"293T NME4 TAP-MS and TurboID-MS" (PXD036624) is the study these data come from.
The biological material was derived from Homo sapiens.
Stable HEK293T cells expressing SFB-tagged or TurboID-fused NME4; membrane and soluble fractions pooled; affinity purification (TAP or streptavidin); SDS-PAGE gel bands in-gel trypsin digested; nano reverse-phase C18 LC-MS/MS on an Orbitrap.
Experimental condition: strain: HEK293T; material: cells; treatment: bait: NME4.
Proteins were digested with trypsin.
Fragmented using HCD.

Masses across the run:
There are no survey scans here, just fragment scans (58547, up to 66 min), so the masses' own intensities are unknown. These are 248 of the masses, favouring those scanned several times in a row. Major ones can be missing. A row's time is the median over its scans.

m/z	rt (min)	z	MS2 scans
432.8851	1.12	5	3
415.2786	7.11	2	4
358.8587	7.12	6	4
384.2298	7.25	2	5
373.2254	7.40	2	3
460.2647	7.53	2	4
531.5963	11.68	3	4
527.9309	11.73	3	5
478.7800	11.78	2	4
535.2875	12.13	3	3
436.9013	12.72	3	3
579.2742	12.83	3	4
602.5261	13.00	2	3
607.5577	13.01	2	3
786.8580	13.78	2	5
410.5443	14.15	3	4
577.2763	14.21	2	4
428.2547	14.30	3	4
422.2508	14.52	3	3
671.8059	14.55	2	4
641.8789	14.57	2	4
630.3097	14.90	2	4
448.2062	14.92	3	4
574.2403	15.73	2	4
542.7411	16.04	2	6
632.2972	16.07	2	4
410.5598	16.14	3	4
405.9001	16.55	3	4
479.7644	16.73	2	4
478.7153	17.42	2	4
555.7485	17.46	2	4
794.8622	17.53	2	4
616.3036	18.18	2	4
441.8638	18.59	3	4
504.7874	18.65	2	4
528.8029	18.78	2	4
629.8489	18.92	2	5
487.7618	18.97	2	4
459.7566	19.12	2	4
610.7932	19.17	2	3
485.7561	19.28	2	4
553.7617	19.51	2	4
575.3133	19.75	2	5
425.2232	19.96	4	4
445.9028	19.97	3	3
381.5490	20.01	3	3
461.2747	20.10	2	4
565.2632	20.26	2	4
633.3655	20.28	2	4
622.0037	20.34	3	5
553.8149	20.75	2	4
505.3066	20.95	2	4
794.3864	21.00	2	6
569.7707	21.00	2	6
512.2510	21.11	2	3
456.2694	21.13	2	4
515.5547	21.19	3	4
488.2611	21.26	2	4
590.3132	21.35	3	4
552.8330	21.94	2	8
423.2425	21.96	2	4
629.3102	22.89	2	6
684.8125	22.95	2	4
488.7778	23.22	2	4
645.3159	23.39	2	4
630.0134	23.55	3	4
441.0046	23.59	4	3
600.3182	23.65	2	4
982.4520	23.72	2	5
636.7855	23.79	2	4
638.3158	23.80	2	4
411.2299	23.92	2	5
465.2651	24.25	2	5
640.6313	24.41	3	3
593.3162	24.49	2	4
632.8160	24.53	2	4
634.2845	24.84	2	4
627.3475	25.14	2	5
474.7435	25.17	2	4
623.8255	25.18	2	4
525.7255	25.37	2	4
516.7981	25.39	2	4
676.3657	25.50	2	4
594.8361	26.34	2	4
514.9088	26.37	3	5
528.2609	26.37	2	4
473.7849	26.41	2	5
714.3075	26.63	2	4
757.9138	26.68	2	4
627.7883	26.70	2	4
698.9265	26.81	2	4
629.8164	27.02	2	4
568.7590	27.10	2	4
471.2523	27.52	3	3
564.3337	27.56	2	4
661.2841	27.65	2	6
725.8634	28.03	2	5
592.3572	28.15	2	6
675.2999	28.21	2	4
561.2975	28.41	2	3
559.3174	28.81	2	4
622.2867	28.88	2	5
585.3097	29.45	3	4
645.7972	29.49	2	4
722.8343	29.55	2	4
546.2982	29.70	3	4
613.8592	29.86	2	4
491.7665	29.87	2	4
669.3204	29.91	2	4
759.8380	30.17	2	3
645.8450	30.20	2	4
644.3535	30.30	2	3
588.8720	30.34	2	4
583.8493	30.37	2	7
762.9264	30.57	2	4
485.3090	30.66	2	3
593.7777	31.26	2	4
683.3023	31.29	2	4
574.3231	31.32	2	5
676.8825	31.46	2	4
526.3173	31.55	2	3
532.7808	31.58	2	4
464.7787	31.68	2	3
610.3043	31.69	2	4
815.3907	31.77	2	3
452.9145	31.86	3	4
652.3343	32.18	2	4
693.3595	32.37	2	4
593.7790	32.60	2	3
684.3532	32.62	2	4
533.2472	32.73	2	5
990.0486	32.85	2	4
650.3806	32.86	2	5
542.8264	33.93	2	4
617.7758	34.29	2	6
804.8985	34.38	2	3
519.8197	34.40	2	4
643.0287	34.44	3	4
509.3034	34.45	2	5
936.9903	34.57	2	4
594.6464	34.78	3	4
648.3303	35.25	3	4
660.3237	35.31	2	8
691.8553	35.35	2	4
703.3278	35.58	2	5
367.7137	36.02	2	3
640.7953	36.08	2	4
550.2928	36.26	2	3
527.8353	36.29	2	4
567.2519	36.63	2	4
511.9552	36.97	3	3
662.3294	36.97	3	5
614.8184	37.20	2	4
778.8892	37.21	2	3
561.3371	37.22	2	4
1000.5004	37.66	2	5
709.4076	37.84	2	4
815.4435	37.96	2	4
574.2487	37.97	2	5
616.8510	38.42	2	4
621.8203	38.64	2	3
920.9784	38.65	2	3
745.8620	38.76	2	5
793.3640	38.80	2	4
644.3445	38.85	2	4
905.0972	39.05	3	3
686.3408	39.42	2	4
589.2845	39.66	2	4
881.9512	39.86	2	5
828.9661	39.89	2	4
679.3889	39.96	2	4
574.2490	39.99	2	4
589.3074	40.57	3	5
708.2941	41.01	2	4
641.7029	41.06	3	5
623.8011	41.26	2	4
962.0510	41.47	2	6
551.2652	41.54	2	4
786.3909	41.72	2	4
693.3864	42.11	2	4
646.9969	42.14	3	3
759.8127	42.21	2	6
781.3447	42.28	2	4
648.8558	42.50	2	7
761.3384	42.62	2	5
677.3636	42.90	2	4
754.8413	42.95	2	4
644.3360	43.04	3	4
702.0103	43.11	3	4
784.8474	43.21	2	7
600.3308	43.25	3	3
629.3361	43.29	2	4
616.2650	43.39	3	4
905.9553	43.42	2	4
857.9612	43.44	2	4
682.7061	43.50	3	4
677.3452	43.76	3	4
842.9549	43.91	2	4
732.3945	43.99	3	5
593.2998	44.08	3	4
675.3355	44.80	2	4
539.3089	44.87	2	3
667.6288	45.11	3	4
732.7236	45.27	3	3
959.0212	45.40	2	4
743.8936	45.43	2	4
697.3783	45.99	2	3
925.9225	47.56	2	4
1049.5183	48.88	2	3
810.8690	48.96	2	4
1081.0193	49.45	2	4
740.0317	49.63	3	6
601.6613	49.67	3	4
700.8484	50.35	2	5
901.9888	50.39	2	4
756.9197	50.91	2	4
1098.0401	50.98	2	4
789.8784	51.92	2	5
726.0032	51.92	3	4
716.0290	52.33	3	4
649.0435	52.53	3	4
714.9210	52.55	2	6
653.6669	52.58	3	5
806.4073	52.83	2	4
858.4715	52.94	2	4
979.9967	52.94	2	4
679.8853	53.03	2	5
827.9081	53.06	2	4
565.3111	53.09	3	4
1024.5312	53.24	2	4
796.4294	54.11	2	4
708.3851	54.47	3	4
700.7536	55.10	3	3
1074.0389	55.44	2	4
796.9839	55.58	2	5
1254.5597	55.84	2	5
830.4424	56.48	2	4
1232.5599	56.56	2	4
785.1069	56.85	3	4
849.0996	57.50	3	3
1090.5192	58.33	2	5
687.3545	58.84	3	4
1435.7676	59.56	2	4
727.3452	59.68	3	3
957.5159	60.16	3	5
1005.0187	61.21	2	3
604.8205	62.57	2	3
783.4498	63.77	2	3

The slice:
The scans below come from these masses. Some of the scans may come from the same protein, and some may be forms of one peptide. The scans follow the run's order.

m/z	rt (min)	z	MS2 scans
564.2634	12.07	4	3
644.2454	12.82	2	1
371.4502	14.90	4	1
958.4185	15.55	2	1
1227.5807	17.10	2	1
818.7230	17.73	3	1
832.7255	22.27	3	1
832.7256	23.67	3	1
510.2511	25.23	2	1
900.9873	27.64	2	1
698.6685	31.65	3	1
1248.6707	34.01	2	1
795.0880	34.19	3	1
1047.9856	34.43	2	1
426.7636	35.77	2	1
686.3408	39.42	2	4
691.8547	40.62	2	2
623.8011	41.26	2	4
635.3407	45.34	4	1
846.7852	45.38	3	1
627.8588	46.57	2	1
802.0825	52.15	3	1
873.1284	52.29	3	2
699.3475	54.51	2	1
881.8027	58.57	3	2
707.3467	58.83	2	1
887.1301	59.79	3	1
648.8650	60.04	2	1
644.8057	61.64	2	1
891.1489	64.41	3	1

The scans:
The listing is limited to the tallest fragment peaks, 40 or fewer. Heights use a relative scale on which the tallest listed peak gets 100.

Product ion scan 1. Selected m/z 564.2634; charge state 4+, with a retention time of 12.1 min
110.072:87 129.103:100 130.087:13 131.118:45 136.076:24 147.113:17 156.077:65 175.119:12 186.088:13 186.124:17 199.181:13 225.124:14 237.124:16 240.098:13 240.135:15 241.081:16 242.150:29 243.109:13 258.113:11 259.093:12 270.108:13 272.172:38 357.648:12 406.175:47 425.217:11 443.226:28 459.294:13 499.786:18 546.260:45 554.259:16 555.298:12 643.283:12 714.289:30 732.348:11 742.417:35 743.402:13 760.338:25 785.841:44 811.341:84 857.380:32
Assignments: [(110.072, "Imm-H"), (811.341, "y8"), (156.077, "y1"), (406.175, "y8^2"), (785.841, "y16^2"), (714.289, "y7"), (242.150, "b2"), (443.226, "GQKE internal"), (225.124, "b2-17"), (270.108, "PGD internal"), (243.109, "y2"), (357.648, "y7^2")]
Match: LQGQKEPGDQGPAHPPGADMSH
Posterior probability: 90%
Protein: Small ribosomal subunit protein uS2m (MRPS2, Q9Y399)

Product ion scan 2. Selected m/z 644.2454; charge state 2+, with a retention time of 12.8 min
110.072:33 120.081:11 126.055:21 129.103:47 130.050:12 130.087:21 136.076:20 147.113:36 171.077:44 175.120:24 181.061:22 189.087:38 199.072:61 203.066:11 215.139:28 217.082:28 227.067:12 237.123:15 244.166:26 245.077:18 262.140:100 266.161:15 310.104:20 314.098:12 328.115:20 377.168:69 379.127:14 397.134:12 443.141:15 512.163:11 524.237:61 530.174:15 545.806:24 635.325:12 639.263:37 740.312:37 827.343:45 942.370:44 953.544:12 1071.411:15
Assignments: [(262.140, "y2"), (377.168, "y3"), (524.237, "y4"), (199.072, "b2-18"), (129.103, "y1-18"), (827.343, "y7"), (942.370, "y8"), (189.087, "a2"), (740.312, "y6"), (639.263, "y5"), (147.113, "y1"), (217.082, "b2"), (130.087, "y1-17"), (328.115, "b3-18"), (245.077, "ED internal"), (1071.411, "y9"), (530.174, "b5-18"), (443.141, "b4-18"), (227.067, "ED-18 internal"), (203.066, "DS internal"), (120.081, "Imm-F")]
Match: ESEDSTDFN(+0.98)DK
Posterior probability: 99%
Protein: Small ribosomal subunit protein uS2m (MRPS2, Q9Y399)

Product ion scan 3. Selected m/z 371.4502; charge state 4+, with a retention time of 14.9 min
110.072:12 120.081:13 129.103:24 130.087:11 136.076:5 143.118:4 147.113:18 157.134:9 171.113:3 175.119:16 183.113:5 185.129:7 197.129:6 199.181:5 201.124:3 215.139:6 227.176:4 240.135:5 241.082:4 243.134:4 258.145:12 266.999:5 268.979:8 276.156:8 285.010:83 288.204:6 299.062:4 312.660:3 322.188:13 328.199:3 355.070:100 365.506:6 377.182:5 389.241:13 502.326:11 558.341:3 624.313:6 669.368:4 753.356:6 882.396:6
Assignments: [(129.103, "y1-18"), (147.113, "y1"), (389.241, "y3"), (110.072, "Imm-H"), (258.145, "y2-18"), (130.087, "y1-17"), (502.326, "y4"), (276.156, "y2"), (753.356, "b7"), (882.396, "b8"), (624.313, "b6"), (377.182, "b7^2"), (312.660, "b6^2")]
Match: KHTDAAEEVLLEK
Posterior probability: 99%
Protein: 3-hydroxyisobutyryl-CoA hydrolase, mitochondrial (HIBCH, Q6NVY1)

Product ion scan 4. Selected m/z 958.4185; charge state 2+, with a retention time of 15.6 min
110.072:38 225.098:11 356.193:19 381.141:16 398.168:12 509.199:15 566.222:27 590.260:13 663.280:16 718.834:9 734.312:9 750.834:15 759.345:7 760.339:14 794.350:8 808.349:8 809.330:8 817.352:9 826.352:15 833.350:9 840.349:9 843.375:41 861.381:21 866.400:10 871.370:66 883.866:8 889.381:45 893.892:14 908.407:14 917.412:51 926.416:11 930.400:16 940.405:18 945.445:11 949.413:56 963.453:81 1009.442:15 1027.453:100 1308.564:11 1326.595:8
Assignments: [(1027.453, "y10"), (963.453, "y10-64"), (871.370, "b9-18"), (949.413, "p-18^2"), (889.381, "b9"), (110.072, "Imm-H"), (566.222, "b6-18"), (861.381, "a9"), (356.193, "y3"), (381.141, "b4-18"), (663.280, "b7-18"), (930.400, "y9"), (750.834, "y15-17^2"), (1009.442, "y10-18"), (509.199, "b5-18"), (893.892, "y18^2"), (590.260, "y5"), (398.168, "PGDQ internal"), (1308.564, "b14-18"), (225.098, "SH internal"), (926.416, "p-64^2"), (866.400, "y9-64"), (833.350, "y8"), (840.349, "b17-18^2"), (734.312, "b8-18"), (883.866, "b18-18^2"), (808.349, "y16-17^2"), (759.345, "y15^2")]
Match: EPGDQGPAHPPGADM(+15.99)SHSL
Posterior probability: 90%
Protein: Small ribosomal subunit protein uS2m (MRPS2, Q9Y399)

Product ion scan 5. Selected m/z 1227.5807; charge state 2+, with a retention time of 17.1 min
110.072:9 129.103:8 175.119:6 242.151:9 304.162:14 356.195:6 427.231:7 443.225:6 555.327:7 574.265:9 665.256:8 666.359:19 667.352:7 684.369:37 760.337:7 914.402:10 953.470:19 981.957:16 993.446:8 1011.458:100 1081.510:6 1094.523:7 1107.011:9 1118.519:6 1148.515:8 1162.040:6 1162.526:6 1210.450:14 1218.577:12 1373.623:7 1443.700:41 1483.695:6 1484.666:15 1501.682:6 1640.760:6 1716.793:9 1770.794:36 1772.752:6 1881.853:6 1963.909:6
Against scan 1, the neutral mass is about 200.12 Da heavier. The peaks in common include that scan's b2. Shifted by that mass: that scan's y1 to 356.195 (y3 here), y2 to 443.225 (y4 here), y7 to 914.402 (y9 here), y8 to 1011.458 (y10 here).
Assignments: [(1011.458, "y10"), (1443.700, "b14"), (684.369, "b6"), (1770.794, "y18"), (666.359, "b6-18"), (953.470, "b9"), (1484.666, "y15-17"), (1218.577, "p-18^2"), (914.402, "y9"), (574.265, "y5"), (242.151, "b2"), (110.072, "Imm-H"), (1107.011, "y22^2"), (993.446, "y10-18"), (1148.515, "y11"), (555.327, "b5"), (760.337, "y7"), (667.352, "b6-17"), (427.231, "b4"), (1373.623, "y14"), (356.195, "y3"), (1118.519, "b22^2"), (1501.682, "y15"), (1162.526, "y23-17^2"), (443.225, "y4"), (1162.040, "b23^2"), (1483.695, "y15-18")]
Match: LQGQKEPGDQGPAHPPGADMSHSL
Posterior probability: 99%
Protein: Small ribosomal subunit protein uS2m (MRPS2, Q9Y399)

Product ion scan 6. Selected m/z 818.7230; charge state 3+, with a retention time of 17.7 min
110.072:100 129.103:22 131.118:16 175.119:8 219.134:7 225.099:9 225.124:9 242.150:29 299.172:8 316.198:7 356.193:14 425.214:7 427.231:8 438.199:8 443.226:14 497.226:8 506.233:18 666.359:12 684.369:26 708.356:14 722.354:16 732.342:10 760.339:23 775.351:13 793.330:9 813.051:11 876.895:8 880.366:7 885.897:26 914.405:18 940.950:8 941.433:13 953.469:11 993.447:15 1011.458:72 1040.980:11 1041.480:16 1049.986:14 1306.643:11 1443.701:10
The same neutral mass as scan 5, at another charge. Shared peaks include that scan's b4, b6, b9, b14, y3, y4, y9 and y10.
Assignments: [(110.072, "Imm-H"), (1011.458, "y10"), (242.150, "b2"), (684.369, "b6"), (885.897, "y18^2"), (914.405, "y9"), (506.233, "y10^2"), (722.354, "b14^2"), (1041.480, "b21-17^2"), (993.447, "y10-18"), (443.226, "y4"), (1049.986, "b21^2"), (356.193, "y3"), (666.359, "b6-18"), (1040.980, "b21-18^2"), (953.469, "b9"), (813.051, "p-17^3"), (1306.643, "b13"), (1443.701, "b14"), (225.124, "b2-17"), (225.099, "SH internal"), (438.199, "PPGAD internal"), (427.231, "b4"), (940.950, "b19^2"), (299.172, "b3"), (876.895, "y18-18^2"), (497.226, "y10-18^2"), (425.214, "y4-18"), (219.134, "y2")]
Match: LQGQKEPGDQGPAHPPGADMSHSL
Posterior probability: 99%
Protein: Small ribosomal subunit protein uS2m (MRPS2, Q9Y399)

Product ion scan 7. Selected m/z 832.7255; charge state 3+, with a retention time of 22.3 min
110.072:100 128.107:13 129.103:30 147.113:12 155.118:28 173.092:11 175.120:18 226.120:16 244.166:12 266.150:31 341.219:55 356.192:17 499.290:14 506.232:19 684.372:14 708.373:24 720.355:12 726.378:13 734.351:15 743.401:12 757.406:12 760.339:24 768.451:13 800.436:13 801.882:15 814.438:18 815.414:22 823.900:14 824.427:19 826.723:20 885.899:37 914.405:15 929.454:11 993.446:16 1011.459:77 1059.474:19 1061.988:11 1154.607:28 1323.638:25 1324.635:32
Assignments: [(110.072, "Imm-H"), (1011.459, "y10"), (885.899, "y18^2"), (266.150, "b2-18"), (708.373, "b6-18"), (826.723, "p-18^3"), (506.232, "y10^2"), (356.192, "y3"), (226.120, "GPA internal"), (993.446, "y10-18"), (914.405, "y9"), (734.351, "b14-18^2"), (128.107, "a1"), (726.378, "b6"), (1061.988, "b21-18^2")]
Match: (+42.01)-LQGQKEPGDQGPAHPPGADMSHSL
Posterior probability: 35%
Alternatives: something unlisted - 65%
Protein: Small ribosomal subunit protein uS2m (MRPS2, Q9Y399), if the peptide is right

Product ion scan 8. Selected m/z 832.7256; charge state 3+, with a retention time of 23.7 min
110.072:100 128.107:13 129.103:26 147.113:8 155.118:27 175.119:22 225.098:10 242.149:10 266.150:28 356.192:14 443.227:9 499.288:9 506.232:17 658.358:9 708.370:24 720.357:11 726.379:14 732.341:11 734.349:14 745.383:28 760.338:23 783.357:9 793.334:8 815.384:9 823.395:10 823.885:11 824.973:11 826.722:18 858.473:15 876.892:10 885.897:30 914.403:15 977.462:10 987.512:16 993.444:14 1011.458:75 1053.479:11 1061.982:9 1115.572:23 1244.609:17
Assignments: [(110.072, "Imm-H"), (1011.458, "y10"), (885.897, "y18^2"), (266.150, "b2-18"), (708.370, "b6-18"), (826.722, "p-18^3"), (506.232, "y10^2"), (914.403, "y9"), (356.192, "y3"), (734.349, "b14-18^2"), (993.444, "y10-18"), (726.379, "b6"), (128.107, "a1"), (977.462, "b9-18"), (225.098, "SH internal"), (876.892, "y18-18^2"), (1061.982, "b21-18^2"), (443.227, "y4")]
Match: (+42.01)-LQGQKEPGDQGPAHPPGADMSHSL
Posterior probability: 25%
Alternatives: something unlisted - 75%
Protein: Small ribosomal subunit protein uS2m (MRPS2, Q9Y399), if the peptide is right

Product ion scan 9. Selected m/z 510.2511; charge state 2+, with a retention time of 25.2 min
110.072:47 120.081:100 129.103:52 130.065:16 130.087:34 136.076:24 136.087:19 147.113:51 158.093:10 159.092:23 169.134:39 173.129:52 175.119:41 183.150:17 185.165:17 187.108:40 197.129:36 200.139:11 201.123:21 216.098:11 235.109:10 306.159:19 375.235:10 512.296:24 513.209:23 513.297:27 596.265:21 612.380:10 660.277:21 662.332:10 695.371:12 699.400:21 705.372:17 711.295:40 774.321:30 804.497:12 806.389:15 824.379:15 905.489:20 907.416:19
Assignments: [(120.081, "Imm-F"), (129.103, "y1-18"), (147.113, "y1"), (110.072, "Imm-H"), (130.087, "y1-17"), (774.321, "b6"), (513.209, "b4"), (660.277, "b5"), (136.087, "a1")]
Match: (+26.02)-HSDFFNVK
Posterior probability: 80%
Alternatives: something unlisted - 20%
Protein: Small ribosomal subunit protein uS2m (MRPS2, Q9Y399), if the peptide is right

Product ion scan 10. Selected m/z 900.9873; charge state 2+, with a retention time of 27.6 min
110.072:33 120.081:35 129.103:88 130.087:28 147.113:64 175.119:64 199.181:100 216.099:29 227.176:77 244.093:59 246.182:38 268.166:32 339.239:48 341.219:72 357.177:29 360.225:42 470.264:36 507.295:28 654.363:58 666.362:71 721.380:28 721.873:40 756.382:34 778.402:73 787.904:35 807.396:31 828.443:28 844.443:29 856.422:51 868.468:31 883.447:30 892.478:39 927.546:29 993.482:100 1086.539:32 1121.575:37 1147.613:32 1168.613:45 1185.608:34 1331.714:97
Assignments: [(199.181, "a2"), (993.482, "y8"), (1331.714, "y11"), (129.103, "y1-18"), (227.176, "b2"), (778.402, "b13^2"), (341.219, "b3"), (666.362, "y11^2"), (147.113, "y1"), (244.093, "NE internal"), (654.363, "y5"), (856.422, "y7"), (339.239, "PLK internal"), (360.225, "y3"), (721.873, "y12-18^2"), (892.478, "p-17^2"), (246.182, "y2"), (1121.575, "y9"), (470.264, "b4"), (787.904, "y13^2"), (120.081, "Imm-F"), (110.072, "Imm-H"), (1147.613, "b10"), (357.177, "LNE internal"), (216.099, "NE-28 internal"), (927.546, "b8-18"), (844.443, "y14^2"), (507.295, "y4"), (130.087, "y1-17"), (721.380, "b12^2")]
Match: ILNEPLKHSDFFNVK
Posterior probability: 99%
Protein: Small ribosomal subunit protein uS2m (MRPS2, Q9Y399)

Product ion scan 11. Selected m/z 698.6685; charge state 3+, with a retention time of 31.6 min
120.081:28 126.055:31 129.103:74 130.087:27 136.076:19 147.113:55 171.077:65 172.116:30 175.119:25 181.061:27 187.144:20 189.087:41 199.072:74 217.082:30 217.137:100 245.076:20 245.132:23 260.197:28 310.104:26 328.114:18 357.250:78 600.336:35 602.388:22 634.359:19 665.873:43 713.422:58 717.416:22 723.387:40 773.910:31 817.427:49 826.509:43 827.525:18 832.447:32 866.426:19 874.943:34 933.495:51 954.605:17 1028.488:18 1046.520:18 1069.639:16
Assignments: [(357.250, "y3"), (199.072, "b2-18"), (129.103, "y1-18"), (713.422, "y6"), (147.113, "y1"), (817.427, "y14^2"), (665.873, "y11^2"), (826.509, "y7"), (189.087, "a2"), (723.387, "y12^2"), (600.336, "y5"), (874.943, "y15^2"), (773.910, "y13^2"), (217.082, "b2"), (260.197, "y2"), (120.081, "Imm-F"), (130.087, "y1-17"), (245.076, "ED internal"), (866.426, "y15-17^2"), (328.114, "b3-18"), (954.605, "y8")]
Match: ESEDSTDFNDKILNEPLK
Posterior probability: 99%
Protein: Small ribosomal subunit protein uS2m (MRPS2, Q9Y399)

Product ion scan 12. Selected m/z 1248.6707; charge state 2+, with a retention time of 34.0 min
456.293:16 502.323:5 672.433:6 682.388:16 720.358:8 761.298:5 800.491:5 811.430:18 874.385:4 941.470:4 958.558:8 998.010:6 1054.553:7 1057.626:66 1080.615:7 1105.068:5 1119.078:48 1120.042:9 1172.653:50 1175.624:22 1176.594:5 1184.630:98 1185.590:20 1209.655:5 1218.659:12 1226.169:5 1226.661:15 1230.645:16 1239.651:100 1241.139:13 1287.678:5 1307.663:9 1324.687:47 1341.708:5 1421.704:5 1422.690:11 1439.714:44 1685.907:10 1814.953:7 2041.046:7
Assignments: [(1057.626, "y11"), (1172.653, "y12"), (1119.078, "b21^2"), (1324.687, "b11"), (1439.714, "b12"), (1175.624, "b22^2"), (811.430, "b7"), (682.388, "b6"), (456.293, "b4"), (1422.690, "b12-17"), (1685.907, "y16"), (1307.663, "b11-17"), (958.558, "y10"), (720.358, "b12^2"), (1054.553, "b20^2"), (2041.046, "y19"), (1814.953, "y17"), (1080.615, "b9"), (672.433, "y6"), (998.010, "b19^2"), (1287.678, "y13"), (1209.655, "b10"), (1421.704, "b12-18"), (800.491, "y8"), (502.323, "y4"), (941.470, "b18^2")]
Match: IVSRPEELREDDVGTGAGLLEIK
Posterior probability: 99%
Protein: T-complex protein 1 subunit gamma (CCT3, P49368)

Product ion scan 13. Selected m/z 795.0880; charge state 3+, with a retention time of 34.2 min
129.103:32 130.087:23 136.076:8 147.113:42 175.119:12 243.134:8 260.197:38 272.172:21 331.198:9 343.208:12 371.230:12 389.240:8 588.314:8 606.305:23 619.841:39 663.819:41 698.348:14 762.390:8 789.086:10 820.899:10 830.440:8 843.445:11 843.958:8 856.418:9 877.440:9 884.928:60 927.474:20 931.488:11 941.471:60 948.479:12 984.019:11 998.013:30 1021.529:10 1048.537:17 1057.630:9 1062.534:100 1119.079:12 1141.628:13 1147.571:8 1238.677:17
Against scan 12, the neutral mass is about 113.08 Da lighter. The peaks in common include scan 12's y11. Shifted by that mass, divided by the ion's charge: that scan's b4 to 343.208 (b3 here), b7 to 698.348 (b6 here), b12^2 to 663.819 (b11^2 here), b18^2 to 884.928 (b17^2 here), b19^2 to 941.471 (b18^2 here).
Assignments: [(1062.534, "b20^2"), (884.928, "b17^2"), (941.471, "b18^2"), (147.113, "y1"), (663.819, "b11^2"), (260.197, "y2"), (129.103, "y1-18"), (998.013, "b19^2"), (130.087, "y1-17"), (606.305, "b10^2"), (698.348, "b6"), (371.230, "y3-18"), (343.208, "b3"), (1119.079, "b21^2"), (789.086, "p-18^3"), (820.899, "b15^2"), (1057.630, "y11"), (856.418, "b16^2"), (389.240, "y3"), (243.134, "EL internal")]
Match: VSRPEELREDDVGTGAGLLEIK
Posterior probability: 99%
Protein: T-complex protein 1 subunit gamma (CCT3, P49368)

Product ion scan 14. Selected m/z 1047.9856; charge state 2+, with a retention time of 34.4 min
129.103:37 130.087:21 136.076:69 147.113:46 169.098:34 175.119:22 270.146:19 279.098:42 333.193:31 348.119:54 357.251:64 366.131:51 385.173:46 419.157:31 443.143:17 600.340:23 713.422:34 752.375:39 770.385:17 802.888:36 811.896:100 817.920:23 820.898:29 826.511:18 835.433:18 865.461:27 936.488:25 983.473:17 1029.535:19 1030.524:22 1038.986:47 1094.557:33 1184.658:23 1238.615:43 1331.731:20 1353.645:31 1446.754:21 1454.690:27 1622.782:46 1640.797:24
Against scan 11, this peptide measures about 0.97 Da heavier. Shared peaks include scan 11's y1, y3, y5, y6 and y7. Moved by the same mass, divided by the ion's charge: scan 11's y14^2 to 817.920.
Assignments: [(357.251, "y3"), (1038.986, "p-18^2"), (147.113, "y1"), (129.103, "y1-18"), (713.422, "y6"), (600.340, "y5"), (1184.658, "y10"), (817.920, "y14^2"), (1446.754, "y12"), (130.087, "y1-17"), (1331.731, "y11"), (826.511, "y7"), (983.473, "y17^2"), (443.143, "b4-18")]
Match: ESEDSTDFN(+0.98)DKILNEPLK
Posterior probability: 95%
Protein: Small ribosomal subunit protein uS2m (MRPS2, Q9Y399)

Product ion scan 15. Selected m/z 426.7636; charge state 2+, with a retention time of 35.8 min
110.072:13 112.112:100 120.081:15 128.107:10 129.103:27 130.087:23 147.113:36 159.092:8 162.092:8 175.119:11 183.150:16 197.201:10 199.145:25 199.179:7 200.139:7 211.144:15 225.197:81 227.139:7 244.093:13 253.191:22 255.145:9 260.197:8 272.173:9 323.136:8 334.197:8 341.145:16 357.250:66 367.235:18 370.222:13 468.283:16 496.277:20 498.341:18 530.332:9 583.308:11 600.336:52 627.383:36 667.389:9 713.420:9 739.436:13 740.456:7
Compared with scan 11, the neutral mass is about 1241.47 Da lighter. Shared peaks include that scan's y1, y2, y3, y5 and y6.
Assignments: [(112.112, "a1"), (225.197, "a2"), (357.250, "y3"), (600.336, "y5"), (147.113, "y1"), (129.103, "y1-18"), (130.087, "y1-17"), (253.191, "b2"), (496.277, "b4"), (367.235, "b3"), (341.145, "NEP internal"), (183.150, "PL-28 internal"), (468.283, "y4-18"), (211.144, "PL internal"), (244.093, "NE internal"), (583.308, "y5-17"), (713.420, "y6"), (260.197, "y2"), (323.136, "NEP-18 internal")]
Match: (+26.02)-ILNEPLK
Posterior probability: 85%
Alternatives: something unlisted - 15%
Protein: Small ribosomal subunit protein uS2m (MRPS2, Q9Y399)

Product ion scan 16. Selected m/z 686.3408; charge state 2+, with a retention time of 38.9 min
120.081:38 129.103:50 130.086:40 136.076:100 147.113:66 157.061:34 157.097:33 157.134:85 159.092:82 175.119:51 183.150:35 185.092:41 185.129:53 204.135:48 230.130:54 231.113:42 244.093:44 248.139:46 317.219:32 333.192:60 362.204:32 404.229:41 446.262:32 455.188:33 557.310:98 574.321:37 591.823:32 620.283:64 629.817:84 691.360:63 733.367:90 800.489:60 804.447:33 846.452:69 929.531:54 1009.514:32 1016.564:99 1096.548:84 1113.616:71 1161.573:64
Assignments: [(136.076, "Imm-Y"), (733.367, "y6"), (1096.548, "y9"), (846.452, "y7"), (620.283, "y5"), (175.119, "y1"), (248.139, "a2"), (120.081, "Imm-F"), (1009.514, "y8")]
Match: QFSYLIENMAR
Posterior probability: 99%
Protein: Small ribosomal subunit protein uS2m (MRPS2, Q9Y399)
Likely also present: LPGGNEIGMVAWK (2+), giving y1 147.113, y2 333.192, y3 404.229, y6 691.360, y7 804.447, y11 1161.573

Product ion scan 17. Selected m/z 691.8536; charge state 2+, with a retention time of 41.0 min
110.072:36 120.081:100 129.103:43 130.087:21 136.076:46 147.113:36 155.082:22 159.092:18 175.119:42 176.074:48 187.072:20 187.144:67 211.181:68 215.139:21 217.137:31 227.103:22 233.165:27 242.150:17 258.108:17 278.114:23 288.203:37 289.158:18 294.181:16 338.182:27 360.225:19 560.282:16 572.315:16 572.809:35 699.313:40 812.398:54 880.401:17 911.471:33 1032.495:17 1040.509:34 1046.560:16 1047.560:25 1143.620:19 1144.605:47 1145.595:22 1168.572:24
Assignments: [(187.144, "a2"), (812.398, "y6"), (136.076, "Imm-Y"), (175.119, "y1"), (699.313, "y5"), (1040.509, "y8"), (911.471, "y7"), (338.182, "y2"), (1168.572, "y9"), (215.139, "b2")]
Match: TLQEVLTMEYR
Posterior probability: 99%
Protein: 3-hydroxyisobutyryl-CoA hydrolase, mitochondrial (HIBCH, Q6NVY1)

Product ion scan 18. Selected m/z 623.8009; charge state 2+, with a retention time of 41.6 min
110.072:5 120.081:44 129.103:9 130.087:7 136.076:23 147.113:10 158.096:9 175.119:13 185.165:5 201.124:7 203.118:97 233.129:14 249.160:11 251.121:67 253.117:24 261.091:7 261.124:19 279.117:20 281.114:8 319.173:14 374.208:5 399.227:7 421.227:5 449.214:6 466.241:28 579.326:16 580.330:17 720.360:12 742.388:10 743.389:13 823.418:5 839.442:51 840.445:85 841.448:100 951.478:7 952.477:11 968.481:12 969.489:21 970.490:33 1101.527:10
Assignments: [(251.121, "a2"), (839.442, "y7"), (120.081, "Imm-F"), (466.241, "y4"), (136.076, "Imm-Y"), (279.117, "b2"), (579.326, "y5"), (319.173, "y3"), (175.119, "y1"), (968.481, "y8"), (742.388, "y6"), (449.214, "y4-17"), (374.208, "PYI internal")]
Match: FMEPYIFGSR
Posterior probability: 99%
Protein: Small ribosomal subunit protein uS2m (MRPS2, Q9Y399)

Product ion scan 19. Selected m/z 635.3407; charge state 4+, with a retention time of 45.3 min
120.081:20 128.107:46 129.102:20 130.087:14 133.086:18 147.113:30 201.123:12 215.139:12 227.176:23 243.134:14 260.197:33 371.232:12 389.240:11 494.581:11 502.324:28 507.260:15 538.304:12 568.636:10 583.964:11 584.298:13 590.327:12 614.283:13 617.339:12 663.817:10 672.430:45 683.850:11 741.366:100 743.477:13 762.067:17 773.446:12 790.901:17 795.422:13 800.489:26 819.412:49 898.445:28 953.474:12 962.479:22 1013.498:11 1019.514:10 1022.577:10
Compared with scan 12, this peptide measures about 42.01 Da heavier. Recurring here: that scan's y4, y6 and y8. Moved by the same mass, divided by the ion's charge: that scan's b12^2 to 741.366, b18^2 to 962.479.
Assignments: [(741.366, "b12^2"), (819.412, "b14^2"), (128.107, "a1"), (672.430, "y6"), (260.197, "y2"), (147.113, "y1"), (502.324, "y4"), (898.445, "b16^2"), (800.489, "y8"), (227.176, "a2"), (962.479, "b18^2"), (129.102, "y1-18"), (790.901, "b13^2"), (762.067, "y21^3"), (130.087, "y1-17"), (243.134, "EL internal"), (371.232, "y3-18"), (617.339, "b10-18^2"), (215.139, "EL-28 internal"), (953.474, "b18-18^2"), (494.581, "b12^3"), (389.240, "y3"), (683.850, "b11^2")]
Match: (+42.01)-IVSRPEELREDDVGTGAGLLEIK
Posterior probability: 60%
Alternatives: something unlisted - 40%
Protein: T-complex protein 1 subunit gamma (CCT3, P49368), if the peptide is right

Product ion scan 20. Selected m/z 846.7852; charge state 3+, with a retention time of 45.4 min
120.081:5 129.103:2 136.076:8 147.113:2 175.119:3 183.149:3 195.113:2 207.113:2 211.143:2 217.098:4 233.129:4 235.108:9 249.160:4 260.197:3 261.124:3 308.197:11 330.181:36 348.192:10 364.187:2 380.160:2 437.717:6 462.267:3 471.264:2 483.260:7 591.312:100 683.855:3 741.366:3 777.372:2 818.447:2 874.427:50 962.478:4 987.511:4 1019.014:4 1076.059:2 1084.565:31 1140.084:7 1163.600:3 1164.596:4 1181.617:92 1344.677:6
Assignments: none made
Match: unassigned

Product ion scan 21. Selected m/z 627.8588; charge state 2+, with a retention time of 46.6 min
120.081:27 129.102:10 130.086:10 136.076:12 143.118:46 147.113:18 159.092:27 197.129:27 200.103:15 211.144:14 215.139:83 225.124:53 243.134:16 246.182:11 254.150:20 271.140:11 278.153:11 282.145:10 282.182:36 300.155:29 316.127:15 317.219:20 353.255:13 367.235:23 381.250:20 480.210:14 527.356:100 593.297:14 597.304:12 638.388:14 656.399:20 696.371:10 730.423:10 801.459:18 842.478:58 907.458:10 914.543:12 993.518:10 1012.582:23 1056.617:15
Assignments: [(527.356, "y5"), (215.139, "a2"), (842.478, "y7"), (225.124, "b2-18"), (282.182, "PLA internal"), (300.155, "b3"), (159.092, "Imm-W"), (1012.582, "y9"), (656.399, "y6"), (317.219, "y3"), (381.250, "PLAV internal"), (147.113, "y1"), (243.134, "b2"), (316.127, "WE internal"), (638.388, "y6-18"), (211.144, "PL internal"), (246.182, "y2"), (129.102, "y1-18"), (282.145, "b3-18"), (130.086, "y1-17")]
Match: ELGIWEPLAVK
Posterior probability: 99%
Protein: T-complex protein 1 subunit gamma (CCT3, P49368)

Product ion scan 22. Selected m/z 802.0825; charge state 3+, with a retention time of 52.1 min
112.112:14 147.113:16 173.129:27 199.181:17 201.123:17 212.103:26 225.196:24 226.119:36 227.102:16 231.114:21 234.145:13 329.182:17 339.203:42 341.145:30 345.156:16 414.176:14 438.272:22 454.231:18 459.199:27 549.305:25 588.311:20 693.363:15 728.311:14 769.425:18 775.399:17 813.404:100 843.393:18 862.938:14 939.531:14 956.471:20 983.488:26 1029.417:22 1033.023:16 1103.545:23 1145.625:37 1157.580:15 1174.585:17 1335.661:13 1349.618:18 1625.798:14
Assignments: [(813.404, "y17^2"), (339.203, "PQL internal"), (341.145, "DPQ internal"), (212.103, "PGG internal"), (549.305, "b5-18"), (438.272, "PQLV internal"), (769.425, "y7"), (454.231, "LDPQ internal"), (199.181, "a2"), (147.113, "y1"), (1625.798, "y17"), (862.938, "y18^2"), (939.531, "y9")]
Match: LLDPQLVPGGGASEMAVAHALTEK
Posterior probability: 90%
Protein: T-complex protein 1 subunit gamma (CCT3, P49368)

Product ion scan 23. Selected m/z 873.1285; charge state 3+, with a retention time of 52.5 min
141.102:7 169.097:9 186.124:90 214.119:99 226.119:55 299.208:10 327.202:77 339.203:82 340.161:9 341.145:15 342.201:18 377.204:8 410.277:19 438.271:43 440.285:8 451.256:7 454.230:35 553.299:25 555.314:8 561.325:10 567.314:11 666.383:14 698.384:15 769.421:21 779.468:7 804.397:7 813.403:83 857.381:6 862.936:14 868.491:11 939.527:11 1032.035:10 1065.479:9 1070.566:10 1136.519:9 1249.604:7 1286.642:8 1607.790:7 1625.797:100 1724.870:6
Compared with scan 22, this peptide measures about 213.14 Da heavier. Shared peaks include that scan's y7, y9, y17, y17^2 and y18^2.
Assignments: [(1625.797, "y17"), (214.119, "b2"), (186.124, "a2"), (813.403, "y17^2"), (339.203, "PQL internal"), (327.202, "b3"), (226.119, "PQ internal"), (438.271, "PQLV internal"), (454.230, "LDPQ internal"), (769.421, "y7"), (342.201, "LLD internal"), (698.384, "y6"), (341.145, "DPQ internal"), (862.936, "y18^2"), (939.527, "y9"), (868.491, "y8"), (1070.566, "y10"), (1032.035, "y21^2"), (561.325, "y5"), (299.208, "a3"), (340.161, "PGGGA internal"), (377.204, "y3"), (555.314, "b5"), (1286.642, "y12"), (440.285, "b4"), (1607.790, "y17-18"), (804.397, "y17-18^2"), (1724.870, "y18")]
Match: NVLLDPQLVPGGGASEMAVAHALTEK
Posterior probability: 99%
Protein: T-complex protein 1 subunit gamma (CCT3, P49368)

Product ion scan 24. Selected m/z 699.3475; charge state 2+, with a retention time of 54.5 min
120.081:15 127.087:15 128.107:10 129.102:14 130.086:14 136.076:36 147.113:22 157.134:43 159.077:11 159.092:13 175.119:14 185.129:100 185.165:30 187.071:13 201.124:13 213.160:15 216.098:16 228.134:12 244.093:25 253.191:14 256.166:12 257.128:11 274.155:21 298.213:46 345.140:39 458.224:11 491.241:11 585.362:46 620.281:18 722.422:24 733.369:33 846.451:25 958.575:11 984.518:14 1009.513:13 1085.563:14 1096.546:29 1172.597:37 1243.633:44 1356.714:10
Against scan 16, this peptide measures about 26.01 Da heavier. Shared peaks include scan 16's y1, y5, y6, y7, y8 and y9.
Assignments: [(136.076, "Imm-Y"), (733.369, "y6"), (1096.546, "y9"), (846.451, "y7"), (274.155, "a2"), (620.281, "y5"), (120.081, "Imm-F"), (127.087, "a1"), (175.119, "y1"), (1009.513, "y8"), (491.241, "y4")]
Match: (+26.02)-QFSYLIENMAR
Posterior probability: 75%
Alternatives: something unlisted - 25%
Protein: Small ribosomal subunit protein uS2m (MRPS2, Q9Y399), if the peptide is right

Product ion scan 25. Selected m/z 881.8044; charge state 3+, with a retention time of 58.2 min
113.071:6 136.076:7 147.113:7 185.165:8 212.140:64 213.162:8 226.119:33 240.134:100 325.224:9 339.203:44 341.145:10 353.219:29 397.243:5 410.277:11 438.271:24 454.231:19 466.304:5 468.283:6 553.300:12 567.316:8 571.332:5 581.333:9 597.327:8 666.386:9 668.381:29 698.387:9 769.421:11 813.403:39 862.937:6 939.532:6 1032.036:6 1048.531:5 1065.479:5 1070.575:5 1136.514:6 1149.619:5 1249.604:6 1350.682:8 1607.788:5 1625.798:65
Assignments: [(240.134, "b2"), (1625.798, "y17"), (212.140, "a2"), (339.203, "PQL internal"), (813.403, "y17^2"), (226.119, "PQ internal"), (353.219, "b3"), (438.271, "PQLV internal"), (454.231, "LDPQ internal"), (769.421, "y7"), (341.145, "DPQ internal"), (698.387, "y6"), (325.224, "a3"), (581.333, "b5"), (185.165, "VL-28 internal"), (213.162, "VL internal"), (147.113, "y1"), (1032.036, "y21^2"), (862.937, "y18^2"), (939.532, "y9"), (113.071, "a1"), (1607.788, "y17-18"), (466.304, "b4"), (1070.575, "y10")]
Match: (+26.02)-NVLLDPQLVPGGGASEMAVAHALTEK
Posterior probability: 40%
Alternatives: something unlisted - 60%
Protein: T-complex protein 1 subunit gamma (CCT3, P49368), if the peptide is right

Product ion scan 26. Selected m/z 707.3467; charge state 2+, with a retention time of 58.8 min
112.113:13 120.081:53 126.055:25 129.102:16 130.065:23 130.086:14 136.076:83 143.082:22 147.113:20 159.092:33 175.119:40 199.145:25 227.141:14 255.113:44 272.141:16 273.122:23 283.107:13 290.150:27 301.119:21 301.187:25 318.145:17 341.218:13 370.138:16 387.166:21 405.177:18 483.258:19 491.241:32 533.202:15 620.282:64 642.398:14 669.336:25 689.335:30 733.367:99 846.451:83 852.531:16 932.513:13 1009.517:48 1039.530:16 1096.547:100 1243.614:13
Compared with scan 16, this peptide measures about 42.01 Da heavier. Shared peaks include that scan's y1, y5, y6, y7, y8 and y9.
Assignments: [(1096.547, "y9"), (733.367, "y6"), (136.076, "Imm-Y"), (846.451, "y7"), (620.282, "y5"), (120.081, "Imm-F"), (1009.517, "y8"), (175.119, "y1"), (491.241, "y4"), (290.150, "a2"), (143.082, "a1"), (387.166, "b3-18"), (301.119, "b2-17"), (405.177, "b3"), (318.145, "b2"), (1243.614, "y10")]
Match: (+42.01)-QFSYLIENMAR
Posterior probability: 85%
Alternatives: something unlisted - 15%
Protein: Small ribosomal subunit protein uS2m (MRPS2, Q9Y399)

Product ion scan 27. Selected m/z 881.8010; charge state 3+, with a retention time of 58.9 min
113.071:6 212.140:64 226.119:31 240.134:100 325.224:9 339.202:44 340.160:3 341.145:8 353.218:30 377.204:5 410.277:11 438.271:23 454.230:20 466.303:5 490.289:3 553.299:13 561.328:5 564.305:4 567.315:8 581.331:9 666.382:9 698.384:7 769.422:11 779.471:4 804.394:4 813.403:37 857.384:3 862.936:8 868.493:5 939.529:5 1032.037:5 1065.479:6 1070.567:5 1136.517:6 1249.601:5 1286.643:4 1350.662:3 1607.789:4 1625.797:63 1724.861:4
Against scan 23, this peptide measures about 26.02 Da heavier. The peaks in common include scan 23's y9, y10, y12, y17, y17^2, y18, y18^2 and y21^2. Shifted by that mass: scan 23's b2 to 240.134, b3 to 353.218, b4 to 466.303, b5 to 581.331.
Assignments: [(240.134, "b2"), (212.140, "a2"), (1625.797, "y17"), (339.202, "PQL internal"), (813.403, "y17^2"), (226.119, "PQ internal"), (353.218, "b3"), (438.271, "PQLV internal"), (454.230, "LDPQ internal"), (769.422, "y7"), (581.331, "b5"), (325.224, "a3"), (341.145, "DPQ internal"), (862.936, "y18^2"), (698.384, "y6"), (113.071, "a1"), (939.529, "y9"), (1032.037, "y21^2"), (1070.567, "y10"), (868.493, "y8"), (377.204, "y3"), (466.303, "b4"), (561.328, "y5"), (1286.643, "y12"), (804.394, "y17-18^2"), (1607.789, "y17-18"), (1724.861, "y18"), (564.305, "b5-17"), (490.289, "y4"), (340.160, "PGGGA internal")]
Match: (+26.02)-NVLLDPQLVPGGGASEMAVAHALTEK
Posterior probability: 85%
Alternatives: something unlisted - 15%
Protein: T-complex protein 1 subunit gamma (CCT3, P49368)

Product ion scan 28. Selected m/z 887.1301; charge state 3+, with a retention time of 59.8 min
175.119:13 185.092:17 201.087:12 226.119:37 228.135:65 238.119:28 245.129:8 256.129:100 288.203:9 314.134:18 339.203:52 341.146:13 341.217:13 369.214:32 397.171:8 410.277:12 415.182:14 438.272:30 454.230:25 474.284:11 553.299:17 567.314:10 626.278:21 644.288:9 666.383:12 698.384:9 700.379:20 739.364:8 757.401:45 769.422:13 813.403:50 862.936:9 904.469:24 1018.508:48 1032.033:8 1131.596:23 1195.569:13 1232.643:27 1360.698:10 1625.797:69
Assignments: [(256.129, "b2"), (1625.797, "y17"), (228.135, "a2"), (339.203, "PQL internal"), (813.403, "y17^2"), (226.119, "PQ internal"), (369.214, "b3"), (438.272, "PQLV internal"), (238.119, "b2-18"), (454.230, "LDPQ internal"), (341.146, "DPQ internal"), (341.217, "a3"), (769.422, "y7"), (698.384, "y6"), (862.936, "y18^2"), (1032.033, "y21^2")]
Match: (+42.01)-NVLLDPQLVPGGGASEMAVAHALTEK
Posterior probability: 35%
Alternatives: something unlisted - 65%
Protein: T-complex protein 1 subunit gamma (CCT3, P49368), if the peptide is right

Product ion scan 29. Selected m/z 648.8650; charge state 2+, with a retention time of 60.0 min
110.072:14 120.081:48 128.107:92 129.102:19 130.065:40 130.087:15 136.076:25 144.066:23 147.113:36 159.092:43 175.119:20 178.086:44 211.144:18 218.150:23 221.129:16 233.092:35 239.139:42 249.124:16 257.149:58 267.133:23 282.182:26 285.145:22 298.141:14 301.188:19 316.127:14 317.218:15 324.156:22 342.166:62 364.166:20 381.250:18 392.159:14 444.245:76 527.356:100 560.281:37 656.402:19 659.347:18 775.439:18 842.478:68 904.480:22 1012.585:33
Assignments: [(527.356, "y5"), (842.478, "y7"), (342.166, "b3"), (257.149, "a2"), (159.092, "Imm-W"), (147.113, "y1"), (1012.585, "y9"), (282.182, "PLA internal"), (267.133, "b2-18"), (144.066, "a1"), (324.156, "b3-18"), (285.145, "b2"), (129.102, "y1-18"), (656.402, "y6"), (381.250, "PLAV internal"), (211.144, "PL internal"), (317.218, "y3"), (130.087, "y1-17"), (316.127, "WE internal")]
Match: (+42.01)-ELGIWEPLAVK
Posterior probability: 50%
Alternatives: something unlisted - 50%
Protein: T-complex protein 1 subunit gamma (CCT3, P49368), if the peptide is right

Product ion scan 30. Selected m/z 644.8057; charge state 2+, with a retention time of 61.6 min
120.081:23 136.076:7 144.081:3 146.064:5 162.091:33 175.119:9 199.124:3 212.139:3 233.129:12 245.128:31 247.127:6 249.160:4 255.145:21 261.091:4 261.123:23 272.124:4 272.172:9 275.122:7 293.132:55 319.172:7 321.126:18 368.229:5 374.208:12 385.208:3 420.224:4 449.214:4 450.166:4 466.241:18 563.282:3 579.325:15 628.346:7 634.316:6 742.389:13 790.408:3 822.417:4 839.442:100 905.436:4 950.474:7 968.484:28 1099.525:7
Relative to scan 18, the neutral mass is about 42.01 Da heavier. Shared peaks include that scan's y1, y3, y4, y5, y6, y7 and y8. Shifted by that mass: that scan's b2 to 321.126.
Assignments: [(839.442, "y7"), (293.132, "a2"), (162.091, "a1"), (968.484, "y8"), (261.123, "PY internal"), (120.081, "Imm-F"), (321.126, "b2"), (466.241, "y4"), (579.325, "y5"), (742.389, "y6"), (233.129, "PY-28 internal"), (374.208, "PYI internal"), (175.119, "y1"), (950.474, "y8-18"), (136.076, "Imm-Y"), (1099.525, "y9"), (319.172, "y3"), (420.224, "y7^2"), (450.166, "b3"), (822.417, "y7-17"), (449.214, "y4-17"), (261.091, "ME internal")]
Match: (+42.01)-FMEPYIFGSR
Posterior probability: 85%
Alternatives: something unlisted - 15%
Protein: Small ribosomal subunit protein uS2m (MRPS2, Q9Y399)

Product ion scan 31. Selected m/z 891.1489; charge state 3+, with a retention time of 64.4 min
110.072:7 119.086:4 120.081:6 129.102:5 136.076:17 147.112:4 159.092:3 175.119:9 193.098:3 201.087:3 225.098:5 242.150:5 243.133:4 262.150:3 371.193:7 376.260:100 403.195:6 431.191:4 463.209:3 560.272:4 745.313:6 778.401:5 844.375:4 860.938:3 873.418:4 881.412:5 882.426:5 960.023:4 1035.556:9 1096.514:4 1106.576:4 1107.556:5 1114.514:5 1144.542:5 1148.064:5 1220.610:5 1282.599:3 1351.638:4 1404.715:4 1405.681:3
Assignments: none made
Match: no confident match

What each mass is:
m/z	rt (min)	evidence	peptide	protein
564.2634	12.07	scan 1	LQGQKEPGDQGPAHPPGADMSH	MRPS2
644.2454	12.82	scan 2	ESEDSTDFN(+0.98)DK	MRPS2
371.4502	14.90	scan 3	KHTDAAEEVLLEK	HIBCH
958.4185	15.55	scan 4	EPGDQGPAHPPGADM(+15.99)SHSL	MRPS2
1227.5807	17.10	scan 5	LQGQKEPGDQGPAHPPGADMSHSL	MRPS2
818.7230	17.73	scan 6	LQGQKEPGDQGPAHPPGADMSHSL	MRPS2
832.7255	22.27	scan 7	(+42.01)-LQGQKEPGDQGPAHPPGADMSHSL (only a guess)	MRPS2, if the peptide is right
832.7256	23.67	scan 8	(+42.01)-LQGQKEPGDQGPAHPPGADMSHSL (only a guess)	MRPS2, if the peptide is right
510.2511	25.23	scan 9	(+26.02)-HSDFFNVK (uncertain)	MRPS2, if the peptide is right
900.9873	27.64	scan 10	ILNEPLKHSDFFNVK	MRPS2
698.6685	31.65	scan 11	ESEDSTDFNDKILNEPLK	MRPS2
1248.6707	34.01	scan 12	IVSRPEELREDDVGTGAGLLEIK	CCT3
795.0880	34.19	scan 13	VSRPEELREDDVGTGAGLLEIK	CCT3
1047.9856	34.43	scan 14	ESEDSTDFN(+0.98)DKILNEPLK	MRPS2
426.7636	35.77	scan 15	(+26.02)-ILNEPLK	MRPS2
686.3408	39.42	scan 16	QFSYLIENMAR	MRPS2
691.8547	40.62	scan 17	TLQEVLTMEYR	HIBCH
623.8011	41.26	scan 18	FMEPYIFGSR	MRPS2
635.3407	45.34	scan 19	(+42.01)-IVSRPEELREDDVGTGAGLLEIK (uncertain)	CCT3, if the peptide is right
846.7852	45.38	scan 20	unlabelled	-
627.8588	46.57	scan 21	ELGIWEPLAVK	CCT3
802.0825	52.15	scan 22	LLDPQLVPGGGASEMAVAHALTEK	CCT3
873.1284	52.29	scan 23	NVLLDPQLVPGGGASEMAVAHALTEK	CCT3
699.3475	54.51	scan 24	(+26.02)-QFSYLIENMAR (uncertain)	MRPS2, if the peptide is right
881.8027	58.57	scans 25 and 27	(+26.02)-NVLLDPQLVPGGGASEMAVAHALTEK	CCT3
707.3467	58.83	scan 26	(+42.01)-QFSYLIENMAR	MRPS2
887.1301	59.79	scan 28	(+42.01)-NVLLDPQLVPGGGASEMAVAHALTEK (only a guess)	CCT3, if the peptide is right
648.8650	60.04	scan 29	(+42.01)-ELGIWEPLAVK (only a guess)	CCT3, if the peptide is right
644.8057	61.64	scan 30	(+42.01)-FMEPYIFGSR	MRPS2
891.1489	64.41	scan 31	unlabelled	-

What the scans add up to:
- Scans 1, 2, 4, 5, 6, 10, 11, 14, 15, 16, 18, 26 and 30: 9 peptides of Small ribosomal subunit protein uS2m (MRPS2, Q9Y399). These scans cover residues 51-76, 101-110, 150-160 and 273-296 of its 296 residues. Scans 7, 8, 9 and 24 may belong here too.
- Scans 3 and 17: 2 peptides of 3-hydroxyisobutyryl-CoA hydrolase, mitochondrial (HIBCH, Q6NVY1). These scans cover residues 30-42 and 321-331 of its 386 residues.
- Scans 12, 13, 21, 22, 23 and 27: 5 peptides of T-complex protein 1 subunit gamma (CCT3, P49368). These scans cover residues 331-353, 400-425 and 492-502 of its 545 residues. Scans 19, 25, 28 and 29 may belong here too.